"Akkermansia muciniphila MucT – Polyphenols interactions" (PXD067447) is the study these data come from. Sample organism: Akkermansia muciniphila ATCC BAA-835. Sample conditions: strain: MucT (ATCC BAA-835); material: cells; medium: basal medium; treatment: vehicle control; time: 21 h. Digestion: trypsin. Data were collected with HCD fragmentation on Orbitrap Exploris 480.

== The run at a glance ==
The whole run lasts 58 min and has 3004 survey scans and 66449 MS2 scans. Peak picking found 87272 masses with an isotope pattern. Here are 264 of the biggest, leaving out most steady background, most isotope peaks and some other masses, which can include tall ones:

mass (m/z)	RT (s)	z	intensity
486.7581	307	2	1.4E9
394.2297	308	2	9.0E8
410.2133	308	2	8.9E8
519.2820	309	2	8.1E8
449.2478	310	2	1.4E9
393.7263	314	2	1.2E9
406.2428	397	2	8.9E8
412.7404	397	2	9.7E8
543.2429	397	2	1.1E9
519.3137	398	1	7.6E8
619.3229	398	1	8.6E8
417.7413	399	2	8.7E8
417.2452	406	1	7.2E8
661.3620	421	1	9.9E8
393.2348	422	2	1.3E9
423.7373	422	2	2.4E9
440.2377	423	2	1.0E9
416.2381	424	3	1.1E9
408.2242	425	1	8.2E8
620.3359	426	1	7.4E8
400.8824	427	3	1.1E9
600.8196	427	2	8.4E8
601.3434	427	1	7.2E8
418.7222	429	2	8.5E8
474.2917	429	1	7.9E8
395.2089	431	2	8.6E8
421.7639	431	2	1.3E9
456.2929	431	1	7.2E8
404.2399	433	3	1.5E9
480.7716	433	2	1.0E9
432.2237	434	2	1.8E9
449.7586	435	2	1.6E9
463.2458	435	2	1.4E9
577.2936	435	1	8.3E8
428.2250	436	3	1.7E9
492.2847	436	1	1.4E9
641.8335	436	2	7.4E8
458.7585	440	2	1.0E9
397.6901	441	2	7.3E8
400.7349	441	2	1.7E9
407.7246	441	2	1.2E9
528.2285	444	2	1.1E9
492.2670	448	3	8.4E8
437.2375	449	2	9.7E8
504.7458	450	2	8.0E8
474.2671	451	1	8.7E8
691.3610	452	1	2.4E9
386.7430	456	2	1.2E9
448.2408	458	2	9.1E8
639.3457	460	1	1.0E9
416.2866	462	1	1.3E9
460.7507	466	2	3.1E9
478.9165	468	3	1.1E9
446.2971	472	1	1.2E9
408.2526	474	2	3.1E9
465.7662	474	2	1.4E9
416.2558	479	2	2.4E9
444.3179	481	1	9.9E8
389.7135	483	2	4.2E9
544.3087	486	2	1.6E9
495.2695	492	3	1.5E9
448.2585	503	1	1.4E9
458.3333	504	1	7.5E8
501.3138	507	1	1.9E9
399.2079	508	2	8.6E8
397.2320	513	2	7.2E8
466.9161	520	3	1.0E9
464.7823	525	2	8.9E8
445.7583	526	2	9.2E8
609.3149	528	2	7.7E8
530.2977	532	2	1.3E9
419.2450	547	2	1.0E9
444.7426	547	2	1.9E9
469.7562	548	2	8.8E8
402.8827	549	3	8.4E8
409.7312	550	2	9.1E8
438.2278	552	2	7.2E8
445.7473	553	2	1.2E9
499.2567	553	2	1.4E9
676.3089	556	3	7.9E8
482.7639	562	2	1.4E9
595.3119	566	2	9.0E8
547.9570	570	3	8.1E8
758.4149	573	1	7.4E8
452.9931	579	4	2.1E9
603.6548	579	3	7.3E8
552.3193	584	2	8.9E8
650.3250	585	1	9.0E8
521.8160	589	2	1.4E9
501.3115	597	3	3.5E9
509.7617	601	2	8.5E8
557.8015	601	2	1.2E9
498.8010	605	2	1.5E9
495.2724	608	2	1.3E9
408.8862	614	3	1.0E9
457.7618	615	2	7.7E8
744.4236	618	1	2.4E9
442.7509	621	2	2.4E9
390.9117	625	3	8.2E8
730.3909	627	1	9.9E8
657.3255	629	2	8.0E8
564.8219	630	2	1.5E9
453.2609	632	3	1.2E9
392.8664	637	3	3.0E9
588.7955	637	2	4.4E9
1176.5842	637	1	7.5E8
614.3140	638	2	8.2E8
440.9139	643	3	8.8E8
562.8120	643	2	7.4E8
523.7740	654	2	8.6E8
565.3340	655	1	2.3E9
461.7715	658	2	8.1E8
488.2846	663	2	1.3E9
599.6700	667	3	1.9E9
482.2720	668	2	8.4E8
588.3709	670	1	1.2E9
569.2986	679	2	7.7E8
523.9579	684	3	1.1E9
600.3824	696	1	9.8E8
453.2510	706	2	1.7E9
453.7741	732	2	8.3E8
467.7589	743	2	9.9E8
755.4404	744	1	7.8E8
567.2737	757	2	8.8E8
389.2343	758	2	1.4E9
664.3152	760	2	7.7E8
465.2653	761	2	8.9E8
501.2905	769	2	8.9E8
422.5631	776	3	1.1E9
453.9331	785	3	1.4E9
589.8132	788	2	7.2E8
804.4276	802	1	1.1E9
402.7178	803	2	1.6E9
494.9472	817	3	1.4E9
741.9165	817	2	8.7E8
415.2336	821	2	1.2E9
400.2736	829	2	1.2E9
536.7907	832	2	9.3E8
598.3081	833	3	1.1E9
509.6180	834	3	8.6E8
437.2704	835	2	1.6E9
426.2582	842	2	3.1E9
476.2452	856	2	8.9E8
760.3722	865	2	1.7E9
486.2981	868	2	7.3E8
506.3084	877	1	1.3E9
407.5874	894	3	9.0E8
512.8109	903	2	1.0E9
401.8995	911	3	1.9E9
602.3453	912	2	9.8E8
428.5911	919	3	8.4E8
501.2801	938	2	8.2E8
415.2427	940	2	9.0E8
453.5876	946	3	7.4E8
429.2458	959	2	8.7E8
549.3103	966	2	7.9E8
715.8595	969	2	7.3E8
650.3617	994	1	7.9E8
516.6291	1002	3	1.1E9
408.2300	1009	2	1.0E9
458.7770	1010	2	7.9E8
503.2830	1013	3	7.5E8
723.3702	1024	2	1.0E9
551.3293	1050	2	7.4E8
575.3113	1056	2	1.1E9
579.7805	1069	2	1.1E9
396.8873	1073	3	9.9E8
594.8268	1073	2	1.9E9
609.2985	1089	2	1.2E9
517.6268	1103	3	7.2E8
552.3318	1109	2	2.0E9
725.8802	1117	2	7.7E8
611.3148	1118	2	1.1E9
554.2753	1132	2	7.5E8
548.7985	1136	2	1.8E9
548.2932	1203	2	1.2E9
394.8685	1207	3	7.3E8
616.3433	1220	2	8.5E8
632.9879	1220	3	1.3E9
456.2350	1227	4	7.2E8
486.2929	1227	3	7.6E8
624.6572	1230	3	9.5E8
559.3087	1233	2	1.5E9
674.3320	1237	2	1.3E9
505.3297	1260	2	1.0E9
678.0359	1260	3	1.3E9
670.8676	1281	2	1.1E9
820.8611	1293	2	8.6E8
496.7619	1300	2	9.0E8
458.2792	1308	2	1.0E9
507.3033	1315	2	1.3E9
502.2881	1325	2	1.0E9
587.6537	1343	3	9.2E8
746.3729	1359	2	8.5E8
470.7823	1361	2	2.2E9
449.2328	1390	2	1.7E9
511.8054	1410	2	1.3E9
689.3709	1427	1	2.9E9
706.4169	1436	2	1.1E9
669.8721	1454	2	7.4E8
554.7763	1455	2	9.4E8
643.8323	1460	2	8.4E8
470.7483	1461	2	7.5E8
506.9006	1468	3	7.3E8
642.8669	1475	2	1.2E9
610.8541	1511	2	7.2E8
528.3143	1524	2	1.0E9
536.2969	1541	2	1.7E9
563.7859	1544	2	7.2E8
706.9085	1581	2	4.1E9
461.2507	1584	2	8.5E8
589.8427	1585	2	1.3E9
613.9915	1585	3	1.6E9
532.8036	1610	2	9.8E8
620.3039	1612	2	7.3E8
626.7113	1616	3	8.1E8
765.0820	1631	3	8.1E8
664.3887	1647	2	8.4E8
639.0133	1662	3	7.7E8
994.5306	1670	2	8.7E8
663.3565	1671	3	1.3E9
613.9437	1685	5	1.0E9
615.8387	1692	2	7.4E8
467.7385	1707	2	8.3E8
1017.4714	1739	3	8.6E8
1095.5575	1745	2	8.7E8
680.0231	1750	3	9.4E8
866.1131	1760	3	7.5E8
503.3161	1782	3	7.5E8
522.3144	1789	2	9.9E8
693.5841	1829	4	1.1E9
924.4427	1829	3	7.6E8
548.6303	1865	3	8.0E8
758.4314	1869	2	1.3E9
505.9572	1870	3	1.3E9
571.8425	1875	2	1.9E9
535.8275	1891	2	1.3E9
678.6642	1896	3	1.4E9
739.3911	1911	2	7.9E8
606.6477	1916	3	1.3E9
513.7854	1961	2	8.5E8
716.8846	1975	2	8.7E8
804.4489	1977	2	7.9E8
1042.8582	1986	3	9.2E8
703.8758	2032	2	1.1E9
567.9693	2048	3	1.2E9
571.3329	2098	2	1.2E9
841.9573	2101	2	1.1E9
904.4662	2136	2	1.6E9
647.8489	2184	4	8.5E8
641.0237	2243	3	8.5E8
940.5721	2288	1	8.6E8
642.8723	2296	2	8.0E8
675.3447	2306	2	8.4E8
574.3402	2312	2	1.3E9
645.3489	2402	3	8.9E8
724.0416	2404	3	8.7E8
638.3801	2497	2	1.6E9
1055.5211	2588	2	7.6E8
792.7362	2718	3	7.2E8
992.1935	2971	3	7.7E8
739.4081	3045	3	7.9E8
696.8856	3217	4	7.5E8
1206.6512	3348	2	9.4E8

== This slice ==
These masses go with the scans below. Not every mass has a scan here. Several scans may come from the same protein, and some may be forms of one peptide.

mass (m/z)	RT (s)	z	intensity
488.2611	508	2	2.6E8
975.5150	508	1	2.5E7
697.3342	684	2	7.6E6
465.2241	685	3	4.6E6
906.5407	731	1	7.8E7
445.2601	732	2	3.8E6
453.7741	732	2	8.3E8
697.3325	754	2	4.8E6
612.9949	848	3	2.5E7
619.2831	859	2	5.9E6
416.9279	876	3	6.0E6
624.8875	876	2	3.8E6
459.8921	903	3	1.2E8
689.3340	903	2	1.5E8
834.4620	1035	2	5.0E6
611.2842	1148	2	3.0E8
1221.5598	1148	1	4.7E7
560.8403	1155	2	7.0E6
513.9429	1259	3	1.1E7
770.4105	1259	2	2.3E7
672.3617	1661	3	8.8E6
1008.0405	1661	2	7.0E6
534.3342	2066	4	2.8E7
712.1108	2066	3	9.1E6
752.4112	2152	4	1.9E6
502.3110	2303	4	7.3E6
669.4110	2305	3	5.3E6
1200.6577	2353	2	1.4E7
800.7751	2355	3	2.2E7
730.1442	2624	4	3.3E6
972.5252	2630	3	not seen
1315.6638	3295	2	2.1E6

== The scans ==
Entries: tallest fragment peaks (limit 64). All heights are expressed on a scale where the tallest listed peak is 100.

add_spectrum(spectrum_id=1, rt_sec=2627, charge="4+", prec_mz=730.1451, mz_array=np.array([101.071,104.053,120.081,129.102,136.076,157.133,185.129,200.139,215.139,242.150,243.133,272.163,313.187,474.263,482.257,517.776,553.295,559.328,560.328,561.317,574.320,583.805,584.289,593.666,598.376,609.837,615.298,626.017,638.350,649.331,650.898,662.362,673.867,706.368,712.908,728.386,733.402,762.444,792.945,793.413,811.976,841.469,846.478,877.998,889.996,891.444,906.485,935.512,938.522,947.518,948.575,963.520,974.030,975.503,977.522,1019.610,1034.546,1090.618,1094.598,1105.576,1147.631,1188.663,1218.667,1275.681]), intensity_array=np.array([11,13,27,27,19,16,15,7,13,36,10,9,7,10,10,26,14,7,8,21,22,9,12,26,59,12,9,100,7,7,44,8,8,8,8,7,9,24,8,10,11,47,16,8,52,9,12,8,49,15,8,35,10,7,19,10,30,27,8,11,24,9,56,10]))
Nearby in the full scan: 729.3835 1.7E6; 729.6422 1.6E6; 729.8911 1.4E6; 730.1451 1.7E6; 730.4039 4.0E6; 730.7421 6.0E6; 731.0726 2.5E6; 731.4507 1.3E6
Sequence: TADVDIIYVGDMVVNDPPRLILPHPR isolated at M+2, 90%
Source protein: 2-amino-4-hydroxy-6-hydroxymethyldihydropteridine pyrophosphokinase (Amuc_0256, B2UMF0)
Assignments: y(10)++ = 598.376, y(12)++ = 712.908, y(13)++ = 762.444, y(14)++ = 811.976, y(17)++ = 963.520, y(19)++ = 1094.598, b(6) = 615.298, b(7) = 728.386, b(8) = 891.444, imm. M = 104.053, imm. Y = 136.076

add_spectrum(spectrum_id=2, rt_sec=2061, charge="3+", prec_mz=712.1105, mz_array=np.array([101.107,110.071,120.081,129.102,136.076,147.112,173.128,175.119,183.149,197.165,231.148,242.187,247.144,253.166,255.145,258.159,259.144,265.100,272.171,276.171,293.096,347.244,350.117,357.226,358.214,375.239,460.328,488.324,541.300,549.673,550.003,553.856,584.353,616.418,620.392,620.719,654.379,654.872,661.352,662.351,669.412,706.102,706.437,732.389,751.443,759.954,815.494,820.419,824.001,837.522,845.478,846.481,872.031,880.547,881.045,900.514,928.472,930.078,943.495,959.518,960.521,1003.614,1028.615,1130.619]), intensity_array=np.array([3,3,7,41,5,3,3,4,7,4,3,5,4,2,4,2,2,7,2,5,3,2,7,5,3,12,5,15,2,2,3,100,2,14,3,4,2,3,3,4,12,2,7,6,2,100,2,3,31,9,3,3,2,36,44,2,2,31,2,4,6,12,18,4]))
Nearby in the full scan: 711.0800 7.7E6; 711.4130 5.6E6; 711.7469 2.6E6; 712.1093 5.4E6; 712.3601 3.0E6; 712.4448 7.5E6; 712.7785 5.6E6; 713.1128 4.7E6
Sequence: KFVLKPLSDIRPELILPR, 99%
Source protein: 2-amino-4-hydroxy-6-hydroxymethyldihydropteridine pyrophosphokinase (Amuc_0256, B2UMF0)
Assignments: y(1) = 175.119, y(2) = 272.171, y(7) = 837.522, y(9)++ = 553.856, y(13)++ = 759.954, y(14)++ = 824.001, y(15)++ = 880.547, y(16)++ = 930.078, y(16)+++ = 620.392, y(17)++ = 1003.614, y(17)+++ = 669.412, b(2) = 276.171, b(3) = 375.239, b(4) = 488.324, b(5) = 616.418, b(9) = 1028.615, y(2)-NH3 = 255.145, y(13)-NH3++ = 751.443, y(14)-NH3++ = 815.494, y(15)-NH3++ = 872.031, b(2)-H2O = 258.159, b(2)-NH3 = 259.144, b(3)-H2O = 357.226, b(3)-NH3 = 358.214, a(1) = 101.107, a(3) = 347.244, a(4) = 460.328, parent-H2O+++ = 706.102, parent-NH3+++ = 706.437, LK internal = 242.187, FV internal = 247.144, imm. F = 120.081, y(15)++ isotope = 881.045

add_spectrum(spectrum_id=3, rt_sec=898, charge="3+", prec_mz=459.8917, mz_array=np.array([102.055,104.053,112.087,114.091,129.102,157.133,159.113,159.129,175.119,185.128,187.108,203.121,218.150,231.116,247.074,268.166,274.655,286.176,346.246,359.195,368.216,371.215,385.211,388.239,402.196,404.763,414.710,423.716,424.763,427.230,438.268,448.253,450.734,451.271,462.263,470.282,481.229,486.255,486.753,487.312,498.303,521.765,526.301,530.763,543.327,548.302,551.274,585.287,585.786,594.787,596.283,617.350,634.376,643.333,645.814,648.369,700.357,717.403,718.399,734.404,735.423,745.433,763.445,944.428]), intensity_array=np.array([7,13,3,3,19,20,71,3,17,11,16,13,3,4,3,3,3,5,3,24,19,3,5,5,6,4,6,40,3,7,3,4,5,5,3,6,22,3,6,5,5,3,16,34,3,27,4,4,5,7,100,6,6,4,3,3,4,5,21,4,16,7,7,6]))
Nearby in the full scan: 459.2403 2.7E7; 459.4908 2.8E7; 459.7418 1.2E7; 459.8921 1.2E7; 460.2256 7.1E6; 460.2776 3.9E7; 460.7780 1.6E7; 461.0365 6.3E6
Sequence: SVMVDEGPTMRR, 99%
Source protein: Large ribosomal subunit protein uL22 (rplV, B2UMT4)
Assignments: y(1) = 175.119, y(3) = 462.263, y(6)++ = 359.195, y(7)++ = 423.716, y(8)++ = 481.229, y(9)++ = 530.763, y(10)++ = 596.283, y(11)++ = 645.814, b(2) = 187.108, y(5)-NH3 = 643.333, y(6)-NH3 = 700.357, y(7)-H2O++ = 414.710, y(8)-NH3 = 944.428, a(2) = 159.113, VM-CO internal = 203.121, VM internal = 231.116, imm. E = 102.055, imm. M = 104.053, imm. R-NH3 = 112.087
Likely co-fragmented peptide: AITFVGRR/2 at m/z 460.28, with b(2) = 185.128, b(3) = 286.176, y(3) = 388.239, y(4) = 487.312, y(5) = 634.376, y(6) = 735.423, b(7) = 745.433

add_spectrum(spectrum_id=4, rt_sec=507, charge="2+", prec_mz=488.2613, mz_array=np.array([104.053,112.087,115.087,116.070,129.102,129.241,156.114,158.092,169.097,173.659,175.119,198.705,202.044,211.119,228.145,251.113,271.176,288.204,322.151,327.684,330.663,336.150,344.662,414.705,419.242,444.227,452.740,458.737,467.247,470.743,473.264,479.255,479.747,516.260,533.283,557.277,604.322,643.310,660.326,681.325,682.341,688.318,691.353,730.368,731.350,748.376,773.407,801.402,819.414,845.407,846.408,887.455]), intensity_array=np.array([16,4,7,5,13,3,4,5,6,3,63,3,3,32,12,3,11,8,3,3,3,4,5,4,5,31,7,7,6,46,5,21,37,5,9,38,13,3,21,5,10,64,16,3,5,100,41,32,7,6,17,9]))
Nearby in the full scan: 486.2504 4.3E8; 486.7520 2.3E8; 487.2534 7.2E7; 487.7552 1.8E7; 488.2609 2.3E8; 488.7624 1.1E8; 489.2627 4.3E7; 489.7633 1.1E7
Sequence: ARGSANMIR, 99%
Source protein: Large ribosomal subunit protein uL22 (rplV, B2UMT4)
Assignments: y(1) = 175.119, y(2) = 288.204, y(3) = 419.242, y(4) = 533.283, y(5) = 604.322, y(6) = 691.353, y(7) = 748.376, y(8)++ = 452.740, b(2) = 228.145, b(6) = 557.277, b(7) = 688.318, b(7)++ = 344.662, b(8) = 801.402, y(1)-NH3 = 158.092, y(2)-NH3 = 271.176, y(4)-NH3 = 516.260, y(7)-H2O = 730.368, y(7)-NH3 = 731.350, y(8)-NH3 = 887.455, y(8)-NH3++ = 444.227, b(2)-NH3 = 211.119, b(7)-NH3++ = 336.150, a(7) = 660.326, a(8) = 773.407, parent-H2O++ = 479.255, parent-NH3++ = 479.747, imm. M = 104.053, imm. R-NH3 = 112.087

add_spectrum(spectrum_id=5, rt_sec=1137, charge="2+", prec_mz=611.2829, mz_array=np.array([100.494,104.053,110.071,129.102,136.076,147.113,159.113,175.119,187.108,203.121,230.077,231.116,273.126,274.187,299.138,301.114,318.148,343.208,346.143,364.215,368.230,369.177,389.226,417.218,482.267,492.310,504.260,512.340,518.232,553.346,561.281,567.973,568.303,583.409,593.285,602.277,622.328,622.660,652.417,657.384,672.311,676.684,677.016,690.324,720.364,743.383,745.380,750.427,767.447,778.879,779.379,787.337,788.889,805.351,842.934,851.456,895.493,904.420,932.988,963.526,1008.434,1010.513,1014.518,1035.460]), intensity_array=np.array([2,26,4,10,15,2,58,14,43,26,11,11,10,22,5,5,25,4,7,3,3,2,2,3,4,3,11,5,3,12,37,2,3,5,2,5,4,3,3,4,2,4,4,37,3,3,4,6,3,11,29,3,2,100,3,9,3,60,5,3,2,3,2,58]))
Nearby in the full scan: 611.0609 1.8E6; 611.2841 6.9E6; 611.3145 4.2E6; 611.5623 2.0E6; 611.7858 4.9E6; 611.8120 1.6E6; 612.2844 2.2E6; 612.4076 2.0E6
Relative to scan 3, the neutral mass is about 156.10 Da lighter. The peaks in common include scan 3's b(2) and y(1). Shifted by that mass, divided by the ion's charge: scan 3's y(10)++ to 518.232 (y(9)++ here).
Sequence: SVMVDEGPTMR, 99%
Source protein: Large ribosomal subunit protein uL22 (rplV, B2UMT4)
Assignments: y(1) = 175.119, y(4) = 504.260, y(5) = 561.281, y(6) = 690.324, y(7) = 805.351, y(8) = 904.420, y(9) = 1035.460, y(9)++ = 518.232, b(2) = 187.108, b(3) = 318.148, b(4) = 417.218, y(6)-H2O = 672.311, y(7)-H2O = 787.337, a(2) = 159.113, parent-H2O++ = 602.277, VM-CO internal = 203.121, VM internal = 231.116, MVD internal = 346.143, imm. M = 104.053
Likely co-fragmented peptide: NPDQDVPIPAR/2 at m/z 611.31, with y(3) = 343.208, y(5) = 553.346, y(6) = 652.417, y(8) = 895.493

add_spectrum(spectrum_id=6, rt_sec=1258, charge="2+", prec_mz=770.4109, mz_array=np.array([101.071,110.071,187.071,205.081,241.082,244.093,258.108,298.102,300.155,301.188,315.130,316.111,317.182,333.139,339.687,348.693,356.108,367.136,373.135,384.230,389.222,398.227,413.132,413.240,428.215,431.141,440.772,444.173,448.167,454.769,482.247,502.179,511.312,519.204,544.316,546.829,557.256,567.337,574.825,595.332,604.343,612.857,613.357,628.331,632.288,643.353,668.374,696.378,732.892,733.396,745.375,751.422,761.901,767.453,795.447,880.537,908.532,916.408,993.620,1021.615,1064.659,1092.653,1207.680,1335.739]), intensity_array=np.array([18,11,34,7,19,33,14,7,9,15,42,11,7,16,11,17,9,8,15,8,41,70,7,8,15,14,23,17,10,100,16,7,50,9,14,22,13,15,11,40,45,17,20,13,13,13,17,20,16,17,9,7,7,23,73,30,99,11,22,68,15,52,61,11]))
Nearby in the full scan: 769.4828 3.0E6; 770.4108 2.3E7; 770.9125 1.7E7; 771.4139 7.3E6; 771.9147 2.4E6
Sequence: RTSHITVILADQEG, 99%
Source protein: Large ribosomal subunit protein uL22 (rplV, B2UMT4)
Assignments: y(2) = 205.081, y(3) = 333.139, y(4) = 448.167, y(5) = 519.204, y(6) = 632.288, y(7) = 745.375, b(4) = 482.247, b(5) = 595.332, b(6) = 696.378, b(7) = 795.447, b(7)++ = 398.227, b(8) = 908.532, b(8)++ = 454.769, b(9) = 1021.615, b(9)++ = 511.312, b(10) = 1092.653, b(10)++ = 546.829, b(11) = 1207.680, b(11)++ = 604.343, b(12) = 1335.739, b(12)++ = 668.374, b(13)++ = 732.892, y(2)-H2O = 187.071, y(3)-H2O = 315.130, y(3)-NH3 = 316.111, y(4)-NH3 = 431.141, y(5)-NH3 = 502.179, b(7)-H2O++ = 389.222, a(5) = 567.337, a(7) = 767.453, a(8) = 880.537, a(9) = 993.620, a(10) = 1064.659, parent-NH3++ = 761.901, DQ internal = 244.093, QE internal = 258.108, LAD internal = 300.155, DQE internal = 373.135, ILAD internal = 413.240, LADQ internal = 428.215, ADQE internal = 444.173, imm. Q = 101.071, imm. H = 110.071, b(13)++ isotope = 733.396

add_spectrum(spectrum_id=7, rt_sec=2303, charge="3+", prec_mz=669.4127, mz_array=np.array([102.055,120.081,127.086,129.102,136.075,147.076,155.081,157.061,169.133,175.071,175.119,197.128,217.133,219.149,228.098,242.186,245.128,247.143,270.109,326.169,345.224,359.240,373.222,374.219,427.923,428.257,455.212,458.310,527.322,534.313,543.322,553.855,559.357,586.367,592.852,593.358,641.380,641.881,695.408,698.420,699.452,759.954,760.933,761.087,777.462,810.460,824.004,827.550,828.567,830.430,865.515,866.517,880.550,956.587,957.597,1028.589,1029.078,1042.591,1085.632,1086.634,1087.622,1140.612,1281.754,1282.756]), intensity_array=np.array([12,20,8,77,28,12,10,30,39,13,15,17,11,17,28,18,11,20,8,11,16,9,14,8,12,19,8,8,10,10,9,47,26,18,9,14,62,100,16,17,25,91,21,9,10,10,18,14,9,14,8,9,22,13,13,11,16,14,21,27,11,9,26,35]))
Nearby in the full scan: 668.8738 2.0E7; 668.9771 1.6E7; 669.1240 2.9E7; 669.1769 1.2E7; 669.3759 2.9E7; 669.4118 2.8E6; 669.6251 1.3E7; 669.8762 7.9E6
Compared with scan 2, this peptide measures about 128.09 Da lighter. The peaks in common include scan 2's y(1), y(9)++, y(13)++, y(14)++ and y(15)++. Moved by the same mass: scan 2's b(3) to 247.143 (b(2) here).
Sequence: FVLKPLSDIRPELILPR, 90%
Source protein: 2-amino-4-hydroxy-6-hydroxymethyldihydropteridine pyrophosphokinase (Amuc_0256, B2UMF0)
Assignments: y(1) = 175.119, y(9)++ = 553.855, y(13)++ = 759.954, y(14)++ = 824.004, y(15)++ = 880.550, b(2) = 247.143, a(2) = 219.149, imm. E = 102.055, imm. F = 120.081
Likely co-fragmented peptide: SSAPFKPLYESALPVEEKLNIIAR/4 at m/z 668.87, with b(2) = 175.071, y(3) = 359.240, y(5) = 586.367, y(6) = 699.452, y(7) = 827.550, y(8) = 956.587, y(9) = 1085.632, y(11) = 1281.754

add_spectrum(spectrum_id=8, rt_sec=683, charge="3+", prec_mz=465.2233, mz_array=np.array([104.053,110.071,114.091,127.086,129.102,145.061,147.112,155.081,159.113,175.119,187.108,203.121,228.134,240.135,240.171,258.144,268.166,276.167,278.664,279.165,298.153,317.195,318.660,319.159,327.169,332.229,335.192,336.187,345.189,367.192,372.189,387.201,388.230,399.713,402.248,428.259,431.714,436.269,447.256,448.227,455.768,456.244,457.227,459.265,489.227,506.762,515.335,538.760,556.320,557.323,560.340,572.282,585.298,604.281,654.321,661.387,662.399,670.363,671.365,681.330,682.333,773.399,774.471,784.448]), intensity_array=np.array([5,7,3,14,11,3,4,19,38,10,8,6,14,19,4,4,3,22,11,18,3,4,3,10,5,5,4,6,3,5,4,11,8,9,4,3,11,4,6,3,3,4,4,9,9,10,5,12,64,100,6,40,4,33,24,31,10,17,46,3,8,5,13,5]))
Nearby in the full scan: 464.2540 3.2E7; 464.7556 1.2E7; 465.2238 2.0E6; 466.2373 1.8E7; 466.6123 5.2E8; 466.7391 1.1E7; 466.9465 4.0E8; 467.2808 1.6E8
Against scan 3, this peptide measures about 15.99 Da heavier. Shared peaks include scan 3's b(2) and y(1). Moved by the same mass, divided by the ion's charge: that scan's y(6)++ to 367.192, y(7)++ to 431.714, y(8)++ to 489.227, y(9)++ to 538.760, y(10)++ to 604.281.
Sequence: SVMVDEGPTM[Oxidation]RR, 99%
Source protein: Large ribosomal subunit protein uL22 (rplV, B2UMT4)
Assignments: y(1) = 175.119, y(6)++ = 367.192, y(7)++ = 431.714, y(8)++ = 489.227, y(9)++ = 538.760, y(10)++ = 604.281, b(2) = 187.108, y(6)-CH4SO++ = 335.192, y(7)-CH4SO++ = 399.713, y(8)-CH4SO++ = 457.227, y(9)-CH4SO++ = 506.762, y(10)-CH4SO++ = 572.282, a(2) = 159.113, imm. M = 104.053
Likely co-fragmented peptide: GSINPAAAAR/2 at m/z 464.25, with b(2) = 145.061, b(3) = 258.144, y(3) = 317.195, b(4) = 372.189, y(4) = 388.230, y(5) = 459.265, y(6) = 556.320, y(7) = 670.363

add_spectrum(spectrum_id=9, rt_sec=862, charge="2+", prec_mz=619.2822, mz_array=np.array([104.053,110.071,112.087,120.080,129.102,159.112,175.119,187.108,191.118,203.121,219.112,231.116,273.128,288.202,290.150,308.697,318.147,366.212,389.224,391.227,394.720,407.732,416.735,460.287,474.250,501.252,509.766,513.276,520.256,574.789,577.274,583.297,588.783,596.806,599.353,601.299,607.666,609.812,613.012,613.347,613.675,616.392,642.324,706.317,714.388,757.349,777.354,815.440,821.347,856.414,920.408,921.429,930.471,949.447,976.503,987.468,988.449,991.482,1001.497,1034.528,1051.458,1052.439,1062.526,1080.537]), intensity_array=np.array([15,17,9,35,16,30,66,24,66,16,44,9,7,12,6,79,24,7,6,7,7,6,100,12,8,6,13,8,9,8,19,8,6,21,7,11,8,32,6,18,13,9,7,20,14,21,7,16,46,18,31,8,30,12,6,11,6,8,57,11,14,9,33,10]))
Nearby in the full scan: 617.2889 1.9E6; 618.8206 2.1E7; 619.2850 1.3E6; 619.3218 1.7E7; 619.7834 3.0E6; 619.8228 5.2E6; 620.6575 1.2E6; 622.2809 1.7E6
Against scan 5, the neutral mass is about 16.00 Da heavier. The peaks in common include that scan's b(2), b(3) and y(1). Shifted by that mass: scan 5's y(4) to 520.256, y(5) to 577.274, y(6) to 706.317, y(7) to 821.347, y(8) to 920.408.
Sequence: SVMVDEGPTM[Oxidation]R, 99%
Source protein: Large ribosomal subunit protein uL22 (rplV, B2UMT4)
Assignments: y(1) = 175.119, y(4) = 520.256, y(5) = 577.274, y(6) = 706.317, y(7) = 821.347, y(8) = 920.408, y(9) = 1051.458, b(2) = 187.108, b(3) = 318.147, y(5)-CH4SO = 513.276, y(6)-CH4SO = 642.324, y(7)-CH4SO = 757.349, y(8)-CH4SO = 856.414, a(2) = 159.112, a(3) = 290.150, imm. M = 104.053, imm. R-NH3 = 112.087
Likely co-fragmented peptide: AFADTDRTLAR/2 at m/z 618.82, with b(2) = 219.112, y(4) = 460.287, y(5) = 616.392, b(7) = 777.354, b(9) = 991.482, b(10) = 1062.526

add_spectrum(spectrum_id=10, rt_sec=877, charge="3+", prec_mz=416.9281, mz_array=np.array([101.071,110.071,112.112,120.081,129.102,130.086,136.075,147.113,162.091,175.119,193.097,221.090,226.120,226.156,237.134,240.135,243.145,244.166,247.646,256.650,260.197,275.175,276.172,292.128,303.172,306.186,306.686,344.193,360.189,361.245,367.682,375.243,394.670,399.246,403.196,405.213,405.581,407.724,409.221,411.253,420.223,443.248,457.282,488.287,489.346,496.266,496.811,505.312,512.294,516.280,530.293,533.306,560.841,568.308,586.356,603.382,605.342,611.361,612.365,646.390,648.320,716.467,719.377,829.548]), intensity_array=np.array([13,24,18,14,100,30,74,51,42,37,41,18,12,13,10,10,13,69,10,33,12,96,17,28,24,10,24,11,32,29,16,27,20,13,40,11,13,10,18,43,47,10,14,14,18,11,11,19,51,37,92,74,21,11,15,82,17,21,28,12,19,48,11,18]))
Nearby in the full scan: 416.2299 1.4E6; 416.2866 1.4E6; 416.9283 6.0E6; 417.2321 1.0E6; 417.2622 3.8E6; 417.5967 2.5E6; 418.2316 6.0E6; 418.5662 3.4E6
Sequence: KGAYLLNKTLK, 99%
Source protein: Large ribosomal subunit protein uL22 (rplV, B2UMT4)
Assignments: y(1) = 147.113, y(2) = 260.197, y(3) = 361.245, y(4) = 489.346, y(5) = 603.382, y(6) = 716.467, y(7) = 829.548, y(8)++ = 496.811, y(10)++ = 560.841, b(4) = 420.223, b(5) = 533.306, b(6) = 646.390, y(1)-H2O = 129.102, y(1)-NH3 = 130.086, y(5)-NH3 = 586.356, b(3)-NH3 = 240.135, b(3)-H2O++ = 120.081, b(4)-NH3 = 403.196, b(5)-NH3 = 516.280, a(5) = 505.312, parent-NH3+++ = 411.253, GAY internal = 292.128, NKT internal = 344.193, GAYL internal = 405.213, imm. Y = 136.075

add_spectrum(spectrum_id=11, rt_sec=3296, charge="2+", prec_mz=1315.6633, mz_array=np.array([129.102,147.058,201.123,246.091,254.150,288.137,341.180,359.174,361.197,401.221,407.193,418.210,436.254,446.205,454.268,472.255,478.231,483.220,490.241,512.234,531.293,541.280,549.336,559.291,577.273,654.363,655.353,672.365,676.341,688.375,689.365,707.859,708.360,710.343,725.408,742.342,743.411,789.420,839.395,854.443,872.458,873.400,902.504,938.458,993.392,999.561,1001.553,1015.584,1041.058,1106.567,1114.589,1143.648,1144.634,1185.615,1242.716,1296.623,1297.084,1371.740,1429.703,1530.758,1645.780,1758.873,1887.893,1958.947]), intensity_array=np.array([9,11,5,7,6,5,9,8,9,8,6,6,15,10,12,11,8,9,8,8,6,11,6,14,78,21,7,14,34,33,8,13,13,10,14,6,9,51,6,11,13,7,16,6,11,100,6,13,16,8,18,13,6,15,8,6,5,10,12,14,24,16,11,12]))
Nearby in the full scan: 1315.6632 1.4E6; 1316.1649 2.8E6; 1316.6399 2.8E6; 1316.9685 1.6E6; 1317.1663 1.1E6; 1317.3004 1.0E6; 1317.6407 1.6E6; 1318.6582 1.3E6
Sequence: TVAC[Propionamide]LLAELDTDEADPLLVSERW, 75%
Source protein: 2-amino-4-hydroxy-6-hydroxymethyldihydropteridine pyrophosphokinase (Amuc_0256, B2UMF0), if the peptide is right
Assignments: y(2) = 361.197, y(3) = 490.241, y(4) = 577.273, y(5) = 676.341, y(6) = 789.420, y(7) = 902.504, y(8) = 999.561, y(9) = 1114.589, y(10) = 1185.615, y(12) = 1429.703, y(13) = 1530.758, y(14) = 1645.780, y(15) = 1758.873, y(16) = 1887.893, y(17) = 1958.947, b(2) = 201.123, b(4) = 446.205, b(5) = 559.291, b(6) = 672.365, b(7) = 743.411, b(8) = 872.458, b(3)-H2O = 254.150, b(5)-H2O = 541.280, b(6)-H2O = 654.363, b(7)-H2O = 725.408, b(8)-H2O = 854.443, a(4) = 418.210, a(5) = 531.293, AC[Propionamide] internal = 246.091, C[Propionamide]L internal = 288.137, AC[Propionamide]L internal = 359.174, C[Propionamide]LL internal = 401.221, AC[Propionamide]LL internal = 472.255

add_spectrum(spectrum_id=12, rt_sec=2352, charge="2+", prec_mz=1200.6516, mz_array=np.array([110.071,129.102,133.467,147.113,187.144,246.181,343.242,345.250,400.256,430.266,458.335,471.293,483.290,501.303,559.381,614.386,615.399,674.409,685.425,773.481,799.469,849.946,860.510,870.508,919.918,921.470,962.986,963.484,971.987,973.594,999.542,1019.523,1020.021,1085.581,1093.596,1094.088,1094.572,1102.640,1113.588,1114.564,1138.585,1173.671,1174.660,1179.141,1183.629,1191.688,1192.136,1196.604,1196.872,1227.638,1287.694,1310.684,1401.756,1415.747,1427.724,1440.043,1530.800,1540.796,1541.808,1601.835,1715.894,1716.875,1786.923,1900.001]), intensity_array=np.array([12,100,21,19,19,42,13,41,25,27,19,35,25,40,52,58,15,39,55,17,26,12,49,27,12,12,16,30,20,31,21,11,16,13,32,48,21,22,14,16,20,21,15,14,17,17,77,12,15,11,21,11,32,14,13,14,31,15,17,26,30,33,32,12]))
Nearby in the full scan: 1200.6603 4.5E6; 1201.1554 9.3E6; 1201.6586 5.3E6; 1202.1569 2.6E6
Sequence: TLKSALANAENNAELSVDTLVVK, 99%
Source protein: Large ribosomal subunit protein uL22 (rplV, B2UMT4)
Assignments: y(1) = 147.113, y(2) = 246.181, y(3) = 345.250, y(4) = 458.335, y(5) = 559.381, y(6) = 674.409, y(7) = 773.481, y(8) = 860.510, y(9) = 973.594, y(10) = 1102.640, y(11) = 1173.671, y(13) = 1401.756, y(14) = 1530.800, y(15) = 1601.835, y(16) = 1715.894, y(17) = 1786.923, y(18) = 1900.001, y(21)++ = 1093.596, b(4) = 430.266, b(5) = 501.303, b(6) = 614.386, b(7) = 685.425, b(8) = 799.469, b(9) = 870.508, b(10) = 999.542, b(11) = 1113.588, b(12) = 1227.638, b(14) = 1427.724, b(15) = 1540.796, b(18)++ = 921.470, b(19)++ = 971.987, y(1)-H2O = 129.102, b(5)-H2O = 483.290, b(19)-H2O++ = 962.986, b(19)-NH3++ = 963.484, b(20)-H2O++ = 1019.523, b(20)-NH3++ = 1020.021, a(2) = 187.144, parent-NH3++ = 1192.136, LKSA internal = 400.256, b(15) isotope = 1541.808

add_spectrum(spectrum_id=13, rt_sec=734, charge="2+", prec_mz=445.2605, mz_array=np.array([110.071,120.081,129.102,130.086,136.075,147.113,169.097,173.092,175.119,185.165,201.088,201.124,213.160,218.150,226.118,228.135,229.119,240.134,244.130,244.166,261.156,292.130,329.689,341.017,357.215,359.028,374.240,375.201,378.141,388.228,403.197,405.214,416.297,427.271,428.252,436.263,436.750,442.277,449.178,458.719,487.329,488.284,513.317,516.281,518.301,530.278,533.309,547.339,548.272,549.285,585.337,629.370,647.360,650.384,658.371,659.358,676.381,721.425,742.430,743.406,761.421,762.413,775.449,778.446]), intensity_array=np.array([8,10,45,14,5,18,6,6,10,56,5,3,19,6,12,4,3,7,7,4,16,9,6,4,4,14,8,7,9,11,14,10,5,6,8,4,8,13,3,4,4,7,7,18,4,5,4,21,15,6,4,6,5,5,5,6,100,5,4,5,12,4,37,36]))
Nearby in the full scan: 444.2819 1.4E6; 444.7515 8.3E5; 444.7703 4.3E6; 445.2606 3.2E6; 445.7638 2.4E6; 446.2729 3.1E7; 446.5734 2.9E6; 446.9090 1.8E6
Sequence: unknown

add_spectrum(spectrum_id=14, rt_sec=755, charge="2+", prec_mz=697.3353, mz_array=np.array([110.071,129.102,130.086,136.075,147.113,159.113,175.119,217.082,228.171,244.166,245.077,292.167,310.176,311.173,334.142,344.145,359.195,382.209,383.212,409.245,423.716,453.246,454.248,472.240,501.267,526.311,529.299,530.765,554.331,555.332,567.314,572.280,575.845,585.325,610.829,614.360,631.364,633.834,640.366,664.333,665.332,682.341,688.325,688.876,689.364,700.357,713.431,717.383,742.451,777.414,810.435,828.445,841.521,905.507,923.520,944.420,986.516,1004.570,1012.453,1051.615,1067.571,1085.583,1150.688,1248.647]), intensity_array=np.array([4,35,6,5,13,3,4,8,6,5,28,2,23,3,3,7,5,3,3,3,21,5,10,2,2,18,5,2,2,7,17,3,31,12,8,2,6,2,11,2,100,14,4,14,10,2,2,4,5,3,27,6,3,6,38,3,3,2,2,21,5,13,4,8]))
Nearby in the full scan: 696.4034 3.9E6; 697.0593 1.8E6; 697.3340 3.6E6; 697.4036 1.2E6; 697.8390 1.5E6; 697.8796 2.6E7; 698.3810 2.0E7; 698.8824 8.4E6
Against scan 3, the neutral mass is about 16.00 Da heavier. Shared peaks include that scan's y(1), y(6)++, y(7)++ and y(9)++.
Sequence: SVM[Oxidation]VDEGPTMRR, 90%
Source protein: Large ribosomal subunit protein uL22 (rplV, B2UMT4)
Assignments: y(1) = 175.119, y(6) = 717.383, y(6)++ = 359.195, y(7)++ = 423.716, y(9)++ = 530.765, b(3) = 334.142, y(6)-NH3 = 700.357, y(8)-NH3 = 944.420, a(2) = 159.113, parent-CH4SO++ = 665.332, parent-H2O++ = 688.325

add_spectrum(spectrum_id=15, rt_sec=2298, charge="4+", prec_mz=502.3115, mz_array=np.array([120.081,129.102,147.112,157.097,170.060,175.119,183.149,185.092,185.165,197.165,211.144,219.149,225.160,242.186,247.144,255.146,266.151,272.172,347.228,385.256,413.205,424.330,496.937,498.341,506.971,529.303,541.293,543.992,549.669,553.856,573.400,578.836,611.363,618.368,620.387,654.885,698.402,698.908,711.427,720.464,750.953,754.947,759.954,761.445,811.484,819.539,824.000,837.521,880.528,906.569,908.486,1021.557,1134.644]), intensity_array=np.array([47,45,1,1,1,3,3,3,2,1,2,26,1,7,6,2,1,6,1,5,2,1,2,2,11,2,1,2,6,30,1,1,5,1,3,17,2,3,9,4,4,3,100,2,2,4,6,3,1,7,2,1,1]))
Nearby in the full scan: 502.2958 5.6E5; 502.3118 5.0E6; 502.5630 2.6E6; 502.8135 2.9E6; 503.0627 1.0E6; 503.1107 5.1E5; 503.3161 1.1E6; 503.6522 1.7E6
The same neutral mass as scan 7, at another charge and at about the same time. Shared peaks include that scan's b(2), y(1), y(9)++, y(13)++ and y(14)++.
Sequence: FVLKPLSDIRPELILPR, 99%
Source protein: 2-amino-4-hydroxy-6-hydroxymethyldihydropteridine pyrophosphokinase (Amuc_0256, B2UMF0)
Assignments: y(1) = 175.119, y(2) = 272.172, y(3) = 385.256, y(4) = 498.341, y(7) = 837.521, y(9)++ = 553.856, y(10)++ = 611.363, y(11)++ = 654.885, y(12)++ = 711.427, y(13)++ = 759.954, y(13)+++ = 506.971, y(14)++ = 824.000, y(14)+++ = 549.669, y(16)+++ = 620.387, b(2) = 247.144, b(12)++ = 698.402, b(13)++ = 754.947, b(14)++ = 811.484, y(2)-NH3 = 255.146, y(13)-H2O++ = 750.953, a(2) = 219.149, PL-CO internal = 183.149, PL internal = 211.144, LK internal = 242.186, PLSD internal = 413.205, imm. F = 120.081, b(12)++ isotope = 698.908

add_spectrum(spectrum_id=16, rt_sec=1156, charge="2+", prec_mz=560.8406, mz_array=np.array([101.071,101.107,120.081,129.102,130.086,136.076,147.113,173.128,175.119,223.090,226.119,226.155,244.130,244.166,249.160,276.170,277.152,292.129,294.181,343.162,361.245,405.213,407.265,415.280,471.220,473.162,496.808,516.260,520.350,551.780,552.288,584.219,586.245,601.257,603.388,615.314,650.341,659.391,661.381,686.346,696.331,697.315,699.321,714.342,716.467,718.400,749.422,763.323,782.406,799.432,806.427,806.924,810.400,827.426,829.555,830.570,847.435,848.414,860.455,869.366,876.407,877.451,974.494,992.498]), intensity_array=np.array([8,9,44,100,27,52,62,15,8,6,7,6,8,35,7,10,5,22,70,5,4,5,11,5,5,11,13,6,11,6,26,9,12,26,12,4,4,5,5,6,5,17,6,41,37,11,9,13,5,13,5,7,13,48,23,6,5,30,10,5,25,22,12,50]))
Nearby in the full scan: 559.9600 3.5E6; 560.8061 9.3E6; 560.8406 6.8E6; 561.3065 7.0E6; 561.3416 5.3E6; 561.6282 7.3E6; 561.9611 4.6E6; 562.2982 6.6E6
Against scan 10, the neutral mass is about 128.10 Da lighter. The peaks in common include that scan's y(1), y(3), y(5), y(6), y(7) and y(8)++. Shifted by that mass: that scan's b(4) to 292.129 (b(3) here), b(5) to 405.213 (b(4) here).
Sequence: GAYLLNKTLK, 99%
Source protein: Large ribosomal subunit protein uL22 (rplV, B2UMT4)
Assignments: y(1) = 147.113, y(3) = 361.245, y(5) = 603.388, y(6) = 716.467, y(7) = 829.555, y(7)++ = 415.280, y(8)++ = 496.808, b(3) = 292.129, b(4) = 405.213, y(1)-H2O = 129.102, y(1)-NH3 = 130.086, b(6)-NH3 = 615.314, a(2) = 101.071, imm. K = 101.107, imm. Y = 136.076
Likely co-fragmented peptide: KDQNDLIFK/2 at m/z 560.81, with b(2) = 244.130, y(2) = 294.181, y(3) = 407.265, y(4) = 520.350, b(5) = 601.257, b(6) = 714.342, y(6) = 749.422, b(7) = 827.426, b(8) = 974.494

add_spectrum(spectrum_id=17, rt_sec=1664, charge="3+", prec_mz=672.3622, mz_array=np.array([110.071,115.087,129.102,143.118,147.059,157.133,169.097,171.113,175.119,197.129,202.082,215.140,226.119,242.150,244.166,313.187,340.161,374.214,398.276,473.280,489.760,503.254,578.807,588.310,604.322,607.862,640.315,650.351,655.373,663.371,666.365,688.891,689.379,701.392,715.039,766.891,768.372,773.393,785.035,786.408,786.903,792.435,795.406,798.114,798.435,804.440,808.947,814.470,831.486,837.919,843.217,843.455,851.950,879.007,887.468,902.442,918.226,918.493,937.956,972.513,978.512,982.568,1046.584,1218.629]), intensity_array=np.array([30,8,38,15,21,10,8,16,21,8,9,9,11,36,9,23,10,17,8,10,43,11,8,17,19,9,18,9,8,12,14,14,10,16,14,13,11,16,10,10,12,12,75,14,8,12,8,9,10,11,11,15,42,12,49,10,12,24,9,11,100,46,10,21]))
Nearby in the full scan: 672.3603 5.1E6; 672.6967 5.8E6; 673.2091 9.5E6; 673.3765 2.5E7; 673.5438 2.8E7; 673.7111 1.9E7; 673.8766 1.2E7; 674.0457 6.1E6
Sequence: AGIALGSNLGDKNSLMVQAR, 99%
Source protein: 2-amino-4-hydroxy-6-hydroxymethyldihydropteridine pyrophosphokinase (Amuc_0256, B2UMF0)
Assignments: y(1) = 175.119, y(3) = 374.214, y(4) = 473.280, y(5) = 604.322, y(7) = 804.440, y(8) = 918.493, y(9) = 1046.584, y(11) = 1218.629, y(12)++ = 666.365, y(14)++ = 766.891, y(15)++ = 795.406, y(16)++ = 851.950, y(17)++ = 887.468, y(19)++ = 972.513, b(3) = 242.150, b(4) = 313.187, y(15)-H2O++ = 786.408, y(15)-NH3++ = 786.903

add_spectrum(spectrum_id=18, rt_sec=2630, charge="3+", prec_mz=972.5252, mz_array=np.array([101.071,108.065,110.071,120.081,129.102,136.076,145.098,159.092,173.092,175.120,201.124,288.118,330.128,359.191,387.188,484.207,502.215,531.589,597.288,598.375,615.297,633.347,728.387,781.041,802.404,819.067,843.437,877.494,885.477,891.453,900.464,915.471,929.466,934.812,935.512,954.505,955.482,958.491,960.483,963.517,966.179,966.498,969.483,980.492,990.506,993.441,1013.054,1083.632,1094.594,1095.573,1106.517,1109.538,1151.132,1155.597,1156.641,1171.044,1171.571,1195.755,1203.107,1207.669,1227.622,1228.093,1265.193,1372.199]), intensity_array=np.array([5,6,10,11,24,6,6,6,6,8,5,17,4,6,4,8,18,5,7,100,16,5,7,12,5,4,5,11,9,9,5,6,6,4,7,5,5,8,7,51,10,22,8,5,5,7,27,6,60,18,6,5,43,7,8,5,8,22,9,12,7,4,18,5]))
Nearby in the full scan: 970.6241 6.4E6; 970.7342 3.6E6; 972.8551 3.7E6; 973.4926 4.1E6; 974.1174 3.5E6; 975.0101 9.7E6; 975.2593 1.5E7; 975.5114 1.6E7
Sequence: TADVDIIYVGDMVVNDPPRLILPHPR, 90%
Source protein: 2-amino-4-hydroxy-6-hydroxymethyldihydropteridine pyrophosphokinase (Amuc_0256, B2UMF0)
Assignments: y(1) = 175.120, y(10) = 1195.755, y(10)++ = 598.375, y(15)++ = 877.494, y(17)++ = 963.517, y(18)++ = 1013.054, y(19)++ = 1094.594, y(20)++ = 1151.132, y(21)++ = 1207.669, y(22)++ = 1265.193, b(2) = 173.092, b(3) = 288.118, b(4) = 387.188, b(5) = 502.215, b(6) = 615.297, b(7) = 728.387, b(8) = 891.453, b(9) = 990.506, y(17)-H2O++ = 954.505, b(5)-H2O = 484.207, b(6)-H2O = 597.288, a(2) = 145.098, a(4) = 359.191, parent-H2O+++ = 966.498, DVD internal = 330.128, imm. H = 110.071, imm. Y = 136.076

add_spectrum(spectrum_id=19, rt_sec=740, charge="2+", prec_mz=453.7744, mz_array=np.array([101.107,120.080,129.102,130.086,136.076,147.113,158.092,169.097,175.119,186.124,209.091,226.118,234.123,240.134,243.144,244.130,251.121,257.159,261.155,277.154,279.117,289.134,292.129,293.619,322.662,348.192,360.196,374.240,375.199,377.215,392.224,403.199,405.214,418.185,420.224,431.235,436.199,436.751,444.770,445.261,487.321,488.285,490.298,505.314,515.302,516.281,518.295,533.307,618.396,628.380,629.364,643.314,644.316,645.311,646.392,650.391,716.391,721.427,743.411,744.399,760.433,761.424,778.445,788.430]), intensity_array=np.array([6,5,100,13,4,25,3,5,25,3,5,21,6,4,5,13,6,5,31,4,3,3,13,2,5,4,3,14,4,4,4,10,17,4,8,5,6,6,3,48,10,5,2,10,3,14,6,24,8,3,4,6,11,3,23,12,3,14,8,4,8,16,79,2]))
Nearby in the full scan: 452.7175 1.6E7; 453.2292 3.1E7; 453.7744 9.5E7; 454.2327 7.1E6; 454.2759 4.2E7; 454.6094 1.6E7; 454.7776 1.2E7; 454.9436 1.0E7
Against scan 10, this peptide measures about 342.23 Da lighter. Recurring here: scan 10's b(4), b(5), b(6) and y(1). Moved by the same mass: scan 10's y(5) to 261.155 (y(2) here), y(6) to 374.240 (y(3) here), y(7) to 487.321 (y(4) here).
Sequence: KGAYLLNK, 99%
Source protein: Large ribosomal subunit protein uL22 (rplV, B2UMT4)
Assignments: y(1) = 147.113, y(2) = 261.155, y(3) = 374.240, y(4) = 487.321, y(5) = 650.391, y(6) = 721.427, y(7) = 778.445, b(2) = 186.124, b(3) = 257.159, b(4) = 420.224, b(5) = 533.307, b(6) = 646.392, b(7) = 760.433, y(1)-H2O = 129.102, y(1)-NH3 = 130.086, y(2)-H2O = 243.144, y(2)-NH3 = 244.130, y(7)-NH3 = 761.424, b(2)-NH3 = 169.097, b(3)-NH3 = 240.134, b(4)-NH3 = 403.199, b(5)-H2O = 515.302, b(5)-NH3 = 516.281, b(6)-H2O = 628.380, b(6)-NH3 = 629.364, b(7)-NH3 = 743.411, a(1) = 101.107, a(5) = 505.314, a(6) = 618.396, parent-H2O++ = 444.770, parent-NH3++ = 445.261, YL internal = 277.154, GAY internal = 292.129, AYL internal = 348.192, GAYL internal = 405.214, imm. Y = 136.076

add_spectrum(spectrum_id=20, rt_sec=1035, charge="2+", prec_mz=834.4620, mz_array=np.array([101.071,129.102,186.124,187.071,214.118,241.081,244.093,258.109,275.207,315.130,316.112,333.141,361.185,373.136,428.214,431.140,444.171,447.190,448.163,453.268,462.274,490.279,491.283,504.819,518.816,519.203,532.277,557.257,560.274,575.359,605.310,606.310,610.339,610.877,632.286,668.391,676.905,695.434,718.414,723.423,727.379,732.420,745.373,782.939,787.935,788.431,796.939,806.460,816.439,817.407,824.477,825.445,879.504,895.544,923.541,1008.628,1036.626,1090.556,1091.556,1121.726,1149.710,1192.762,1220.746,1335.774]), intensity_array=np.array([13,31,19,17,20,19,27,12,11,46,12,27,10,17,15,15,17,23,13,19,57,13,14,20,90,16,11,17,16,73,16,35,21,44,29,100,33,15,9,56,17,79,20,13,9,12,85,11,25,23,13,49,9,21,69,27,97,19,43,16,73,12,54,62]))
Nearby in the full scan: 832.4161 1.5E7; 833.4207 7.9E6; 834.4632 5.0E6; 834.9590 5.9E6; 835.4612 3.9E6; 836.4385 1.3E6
Against scan 6, the neutral mass is about 128.10 Da heavier. Recurring here: that scan's y(3), y(4), y(5), y(6) and y(7). Moved by the same mass, divided by the ion's charge: scan 6's b(4) to 610.339 (b(5) here), b(5) to 723.423 (b(6) here), b(6) to 824.477 (b(7) here), b(7) to 923.541 (b(8) here), b(7)++ to 462.274 (b(8)++ here).
Sequence: KRTSHITVILADQEG, 99%
Source protein: Large ribosomal subunit protein uL22 (rplV, B2UMT4)
Assignments: y(3) = 333.141, y(4) = 448.163, y(5) = 519.203, y(6) = 632.286, y(7) = 745.373, b(5) = 610.339, b(6) = 723.423, b(7) = 824.477, b(8) = 923.541, b(8)++ = 462.274, b(9) = 1036.626, b(9)++ = 518.816, b(10) = 1149.710, b(10)++ = 575.359, b(11) = 1220.746, b(11)++ = 610.877, b(12) = 1335.774, b(12)++ = 668.391, b(13)++ = 732.420, b(14)++ = 796.939, y(2)-H2O = 187.071, y(3)-H2O = 315.130, y(3)-NH3 = 316.112, y(4)-NH3 = 431.140, b(7)-H2O = 806.460, b(8)-H2O++ = 453.268, b(14)-H2O++ = 787.935, b(14)-NH3++ = 788.431, a(6) = 695.434, a(8) = 895.544, a(9) = 1008.628, parent-H2O++ = 825.445, DQ internal = 244.093, QE internal = 258.109, DQE internal = 373.136, LADQ internal = 428.214, ADQE internal = 444.171, imm. Q = 101.071

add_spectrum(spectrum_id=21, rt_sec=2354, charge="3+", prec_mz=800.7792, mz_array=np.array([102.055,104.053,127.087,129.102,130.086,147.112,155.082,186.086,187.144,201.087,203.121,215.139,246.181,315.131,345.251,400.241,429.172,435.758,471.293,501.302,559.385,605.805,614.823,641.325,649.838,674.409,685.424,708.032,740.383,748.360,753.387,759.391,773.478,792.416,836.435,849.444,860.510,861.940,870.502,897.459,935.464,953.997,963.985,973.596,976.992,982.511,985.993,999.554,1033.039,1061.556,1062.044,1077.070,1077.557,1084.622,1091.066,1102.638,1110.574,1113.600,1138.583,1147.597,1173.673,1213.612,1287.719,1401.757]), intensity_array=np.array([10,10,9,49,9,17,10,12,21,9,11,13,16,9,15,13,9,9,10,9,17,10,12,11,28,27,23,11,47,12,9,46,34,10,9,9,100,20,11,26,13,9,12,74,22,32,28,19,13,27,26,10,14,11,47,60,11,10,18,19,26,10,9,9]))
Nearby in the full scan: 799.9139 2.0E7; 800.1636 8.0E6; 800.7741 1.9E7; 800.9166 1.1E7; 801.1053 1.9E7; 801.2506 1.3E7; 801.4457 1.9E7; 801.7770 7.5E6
The same neutral mass as scan 12, in a different charge state and at about the same time. The peaks in common include that scan's y(5), y(6), y(7), y(8), y(9), y(10), y(11) and y(13).
Sequence: TLKSALANAENNAELSVDTLVVK, 90%
Source protein: Large ribosomal subunit protein uL22 (rplV, B2UMT4)
Assignments: y(1) = 147.112, y(2) = 246.181, y(3) = 345.251, y(5) = 559.385, y(6) = 674.409, y(7) = 773.478, y(8) = 860.510, y(9) = 973.596, y(10) = 1102.638, y(11) = 1173.673, y(12) = 1287.719, y(13) = 1401.757, b(2) = 215.139, b(5) = 501.302, b(7) = 685.424, b(8)++ = 400.241, b(9) = 870.502, b(9)++ = 435.758, b(10) = 999.554, b(11) = 1113.600, b(13)++ = 649.838, y(1)-H2O = 129.102, y(1)-NH3 = 130.086, y(10)-H2O = 1084.622, y(15)-H2O++ = 792.416, y(16)-H2O++ = 849.444, b(10)-NH3 = 982.511, b(12)-NH3++ = 605.805, b(13)-NH3++ = 641.325, a(2) = 187.144, AN internal = 186.086, AE internal = 201.087, NAE internal = 315.131, NAEN internal = 429.172, imm. E = 102.055

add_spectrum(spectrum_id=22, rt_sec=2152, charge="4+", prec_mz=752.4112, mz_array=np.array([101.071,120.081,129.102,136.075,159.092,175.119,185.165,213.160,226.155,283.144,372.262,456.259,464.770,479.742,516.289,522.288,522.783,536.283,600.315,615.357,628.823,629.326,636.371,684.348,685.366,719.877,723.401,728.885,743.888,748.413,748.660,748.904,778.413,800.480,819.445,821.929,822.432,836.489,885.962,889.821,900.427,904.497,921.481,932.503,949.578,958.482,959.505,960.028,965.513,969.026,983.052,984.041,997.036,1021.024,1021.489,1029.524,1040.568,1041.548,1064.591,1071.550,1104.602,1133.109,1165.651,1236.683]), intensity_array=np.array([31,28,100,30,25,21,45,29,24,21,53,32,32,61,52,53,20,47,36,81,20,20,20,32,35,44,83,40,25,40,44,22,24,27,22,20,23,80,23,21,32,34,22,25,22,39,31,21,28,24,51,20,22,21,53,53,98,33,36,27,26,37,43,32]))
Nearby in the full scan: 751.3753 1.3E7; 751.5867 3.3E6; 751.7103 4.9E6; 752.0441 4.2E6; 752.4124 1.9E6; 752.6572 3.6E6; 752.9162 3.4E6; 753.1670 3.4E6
Sequence: KMRDVAQEIQGLSVSQATDILSYTPKK, 90%
Source protein: Large ribosomal subunit protein uL22 (rplV, B2UMT4)
Assignments: y(3) = 372.262, y(5) = 636.371, y(6) = 723.401, y(7) = 836.489, y(8) = 949.578, y(9) = 1064.591, y(10) = 1165.651, y(11) = 1236.683, y(15)++ = 819.445, y(17)++ = 904.497, b(8) = 958.482, b(8)++ = 479.742, b(9) = 1071.550, b(9)++ = 536.283, b(10)++ = 600.315, b(11)++ = 628.823, b(12)++ = 685.366, b(13)++ = 728.885, b(14)++ = 778.413, b(15)++ = 821.929, b(16)++ = 885.962, b(17)++ = 921.481, b(19)++ = 1029.524, y(1)-H2O = 129.102, y(18)-H2O++ = 959.505, y(18)-NH3++ = 960.028, b(6)-NH3 = 684.348, b(13)-H2O++ = 719.877, b(19)-NH3++ = 1021.024, PK internal = 226.155, imm. Q = 101.071, imm. Y = 136.075, b(11)++ isotope = 629.326, b(15)++ isotope = 822.432

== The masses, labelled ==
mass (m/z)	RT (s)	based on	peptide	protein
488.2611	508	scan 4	ARGSANMIR	rplV
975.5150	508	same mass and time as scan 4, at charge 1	ARGSANMIR	rplV
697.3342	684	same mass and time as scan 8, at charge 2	SVMVDEGPTM[Oxidation]RR	rplV
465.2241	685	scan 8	SVMVDEGPTM[Oxidation]RR	rplV
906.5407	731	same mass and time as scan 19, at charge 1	KGAYLLNK	rplV
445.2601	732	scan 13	no label	-
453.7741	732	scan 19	KGAYLLNK	rplV
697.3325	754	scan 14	SVM[Oxidation]VDEGPTMRR	rplV
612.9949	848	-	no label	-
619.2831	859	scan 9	SVMVDEGPTM[Oxidation]R	rplV
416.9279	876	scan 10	KGAYLLNKTLK	rplV
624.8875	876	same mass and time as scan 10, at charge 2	KGAYLLNKTLK	rplV
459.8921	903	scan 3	SVMVDEGPTMRR	rplV
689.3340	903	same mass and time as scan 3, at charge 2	SVMVDEGPTMRR	rplV
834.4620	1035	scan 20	KRTSHITVILADQEG	rplV
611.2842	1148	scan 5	SVMVDEGPTMR	rplV
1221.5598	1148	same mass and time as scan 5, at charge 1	SVMVDEGPTMR	rplV
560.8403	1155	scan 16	GAYLLNKTLK	rplV
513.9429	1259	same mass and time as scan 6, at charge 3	RTSHITVILADQEG	rplV
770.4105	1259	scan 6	RTSHITVILADQEG	rplV
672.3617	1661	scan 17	AGIALGSNLGDKNSLMVQAR	2-amino-4-hydroxy-6-hydroxymethyldihydropteridine pyrophosphokinase (B2UMF0)
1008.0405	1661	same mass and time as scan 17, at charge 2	AGIALGSNLGDKNSLMVQAR	2-amino-4-hydroxy-6-hydroxymethyldihydropteridine pyrophosphokinase (B2UMF0)
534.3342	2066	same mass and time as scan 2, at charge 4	KFVLKPLSDIRPELILPR	2-amino-4-hydroxy-6-hydroxymethyldihydropteridine pyrophosphokinase (B2UMF0)
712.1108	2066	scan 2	KFVLKPLSDIRPELILPR	2-amino-4-hydroxy-6-hydroxymethyldihydropteridine pyrophosphokinase (B2UMF0)
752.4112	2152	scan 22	KMRDVAQEIQGLSVSQATDILSYTPKK	rplV
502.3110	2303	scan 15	FVLKPLSDIRPELILPR	2-amino-4-hydroxy-6-hydroxymethyldihydropteridine pyrophosphokinase (B2UMF0)
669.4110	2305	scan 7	FVLKPLSDIRPELILPR	2-amino-4-hydroxy-6-hydroxymethyldihydropteridine pyrophosphokinase (B2UMF0)
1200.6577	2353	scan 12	TLKSALANAENNAELSVDTLVVK	rplV
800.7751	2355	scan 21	TLKSALANAENNAELSVDTLVVK	rplV
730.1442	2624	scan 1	TADVDIIYVGDMVVNDPPRLILPHPR isolated at M+2	2-amino-4-hydroxy-6-hydroxymethyldihydropteridine pyrophosphokinase (B2UMF0)
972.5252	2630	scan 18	TADVDIIYVGDMVVNDPPRLILPHPR	2-amino-4-hydroxy-6-hydroxymethyldihydropteridine pyrophosphokinase (B2UMF0)
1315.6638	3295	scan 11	TVAC[Propionamide]LLAELDTDEADPLLVSERW (uncertain)	2-amino-4-hydroxy-6-hydroxymethyldihydropteridine pyrophosphokinase (B2UMF0), if the peptide is right

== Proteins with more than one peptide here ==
- Scans 1, 2, 7, 15, 17 and 18: 4 peptides of 2-amino-4-hydroxy-6-hydroxymethyldihydropteridine pyrophosphokinase (Amuc_0256, B2UMF0). These scans cover residues 4-23, 96-121 and 126-143 of its 169 residues. Scan 11 may belong here too.
- Scans 3, 4, 5, 6, 8, 9, 10, 12, 14, 16, 19, 20, 21 and 22: 10 peptides of Large ribosomal subunit protein uL22 (rplV, B2UMT4). These scans cover residues 16-84 and 89-112 of its 112 residues.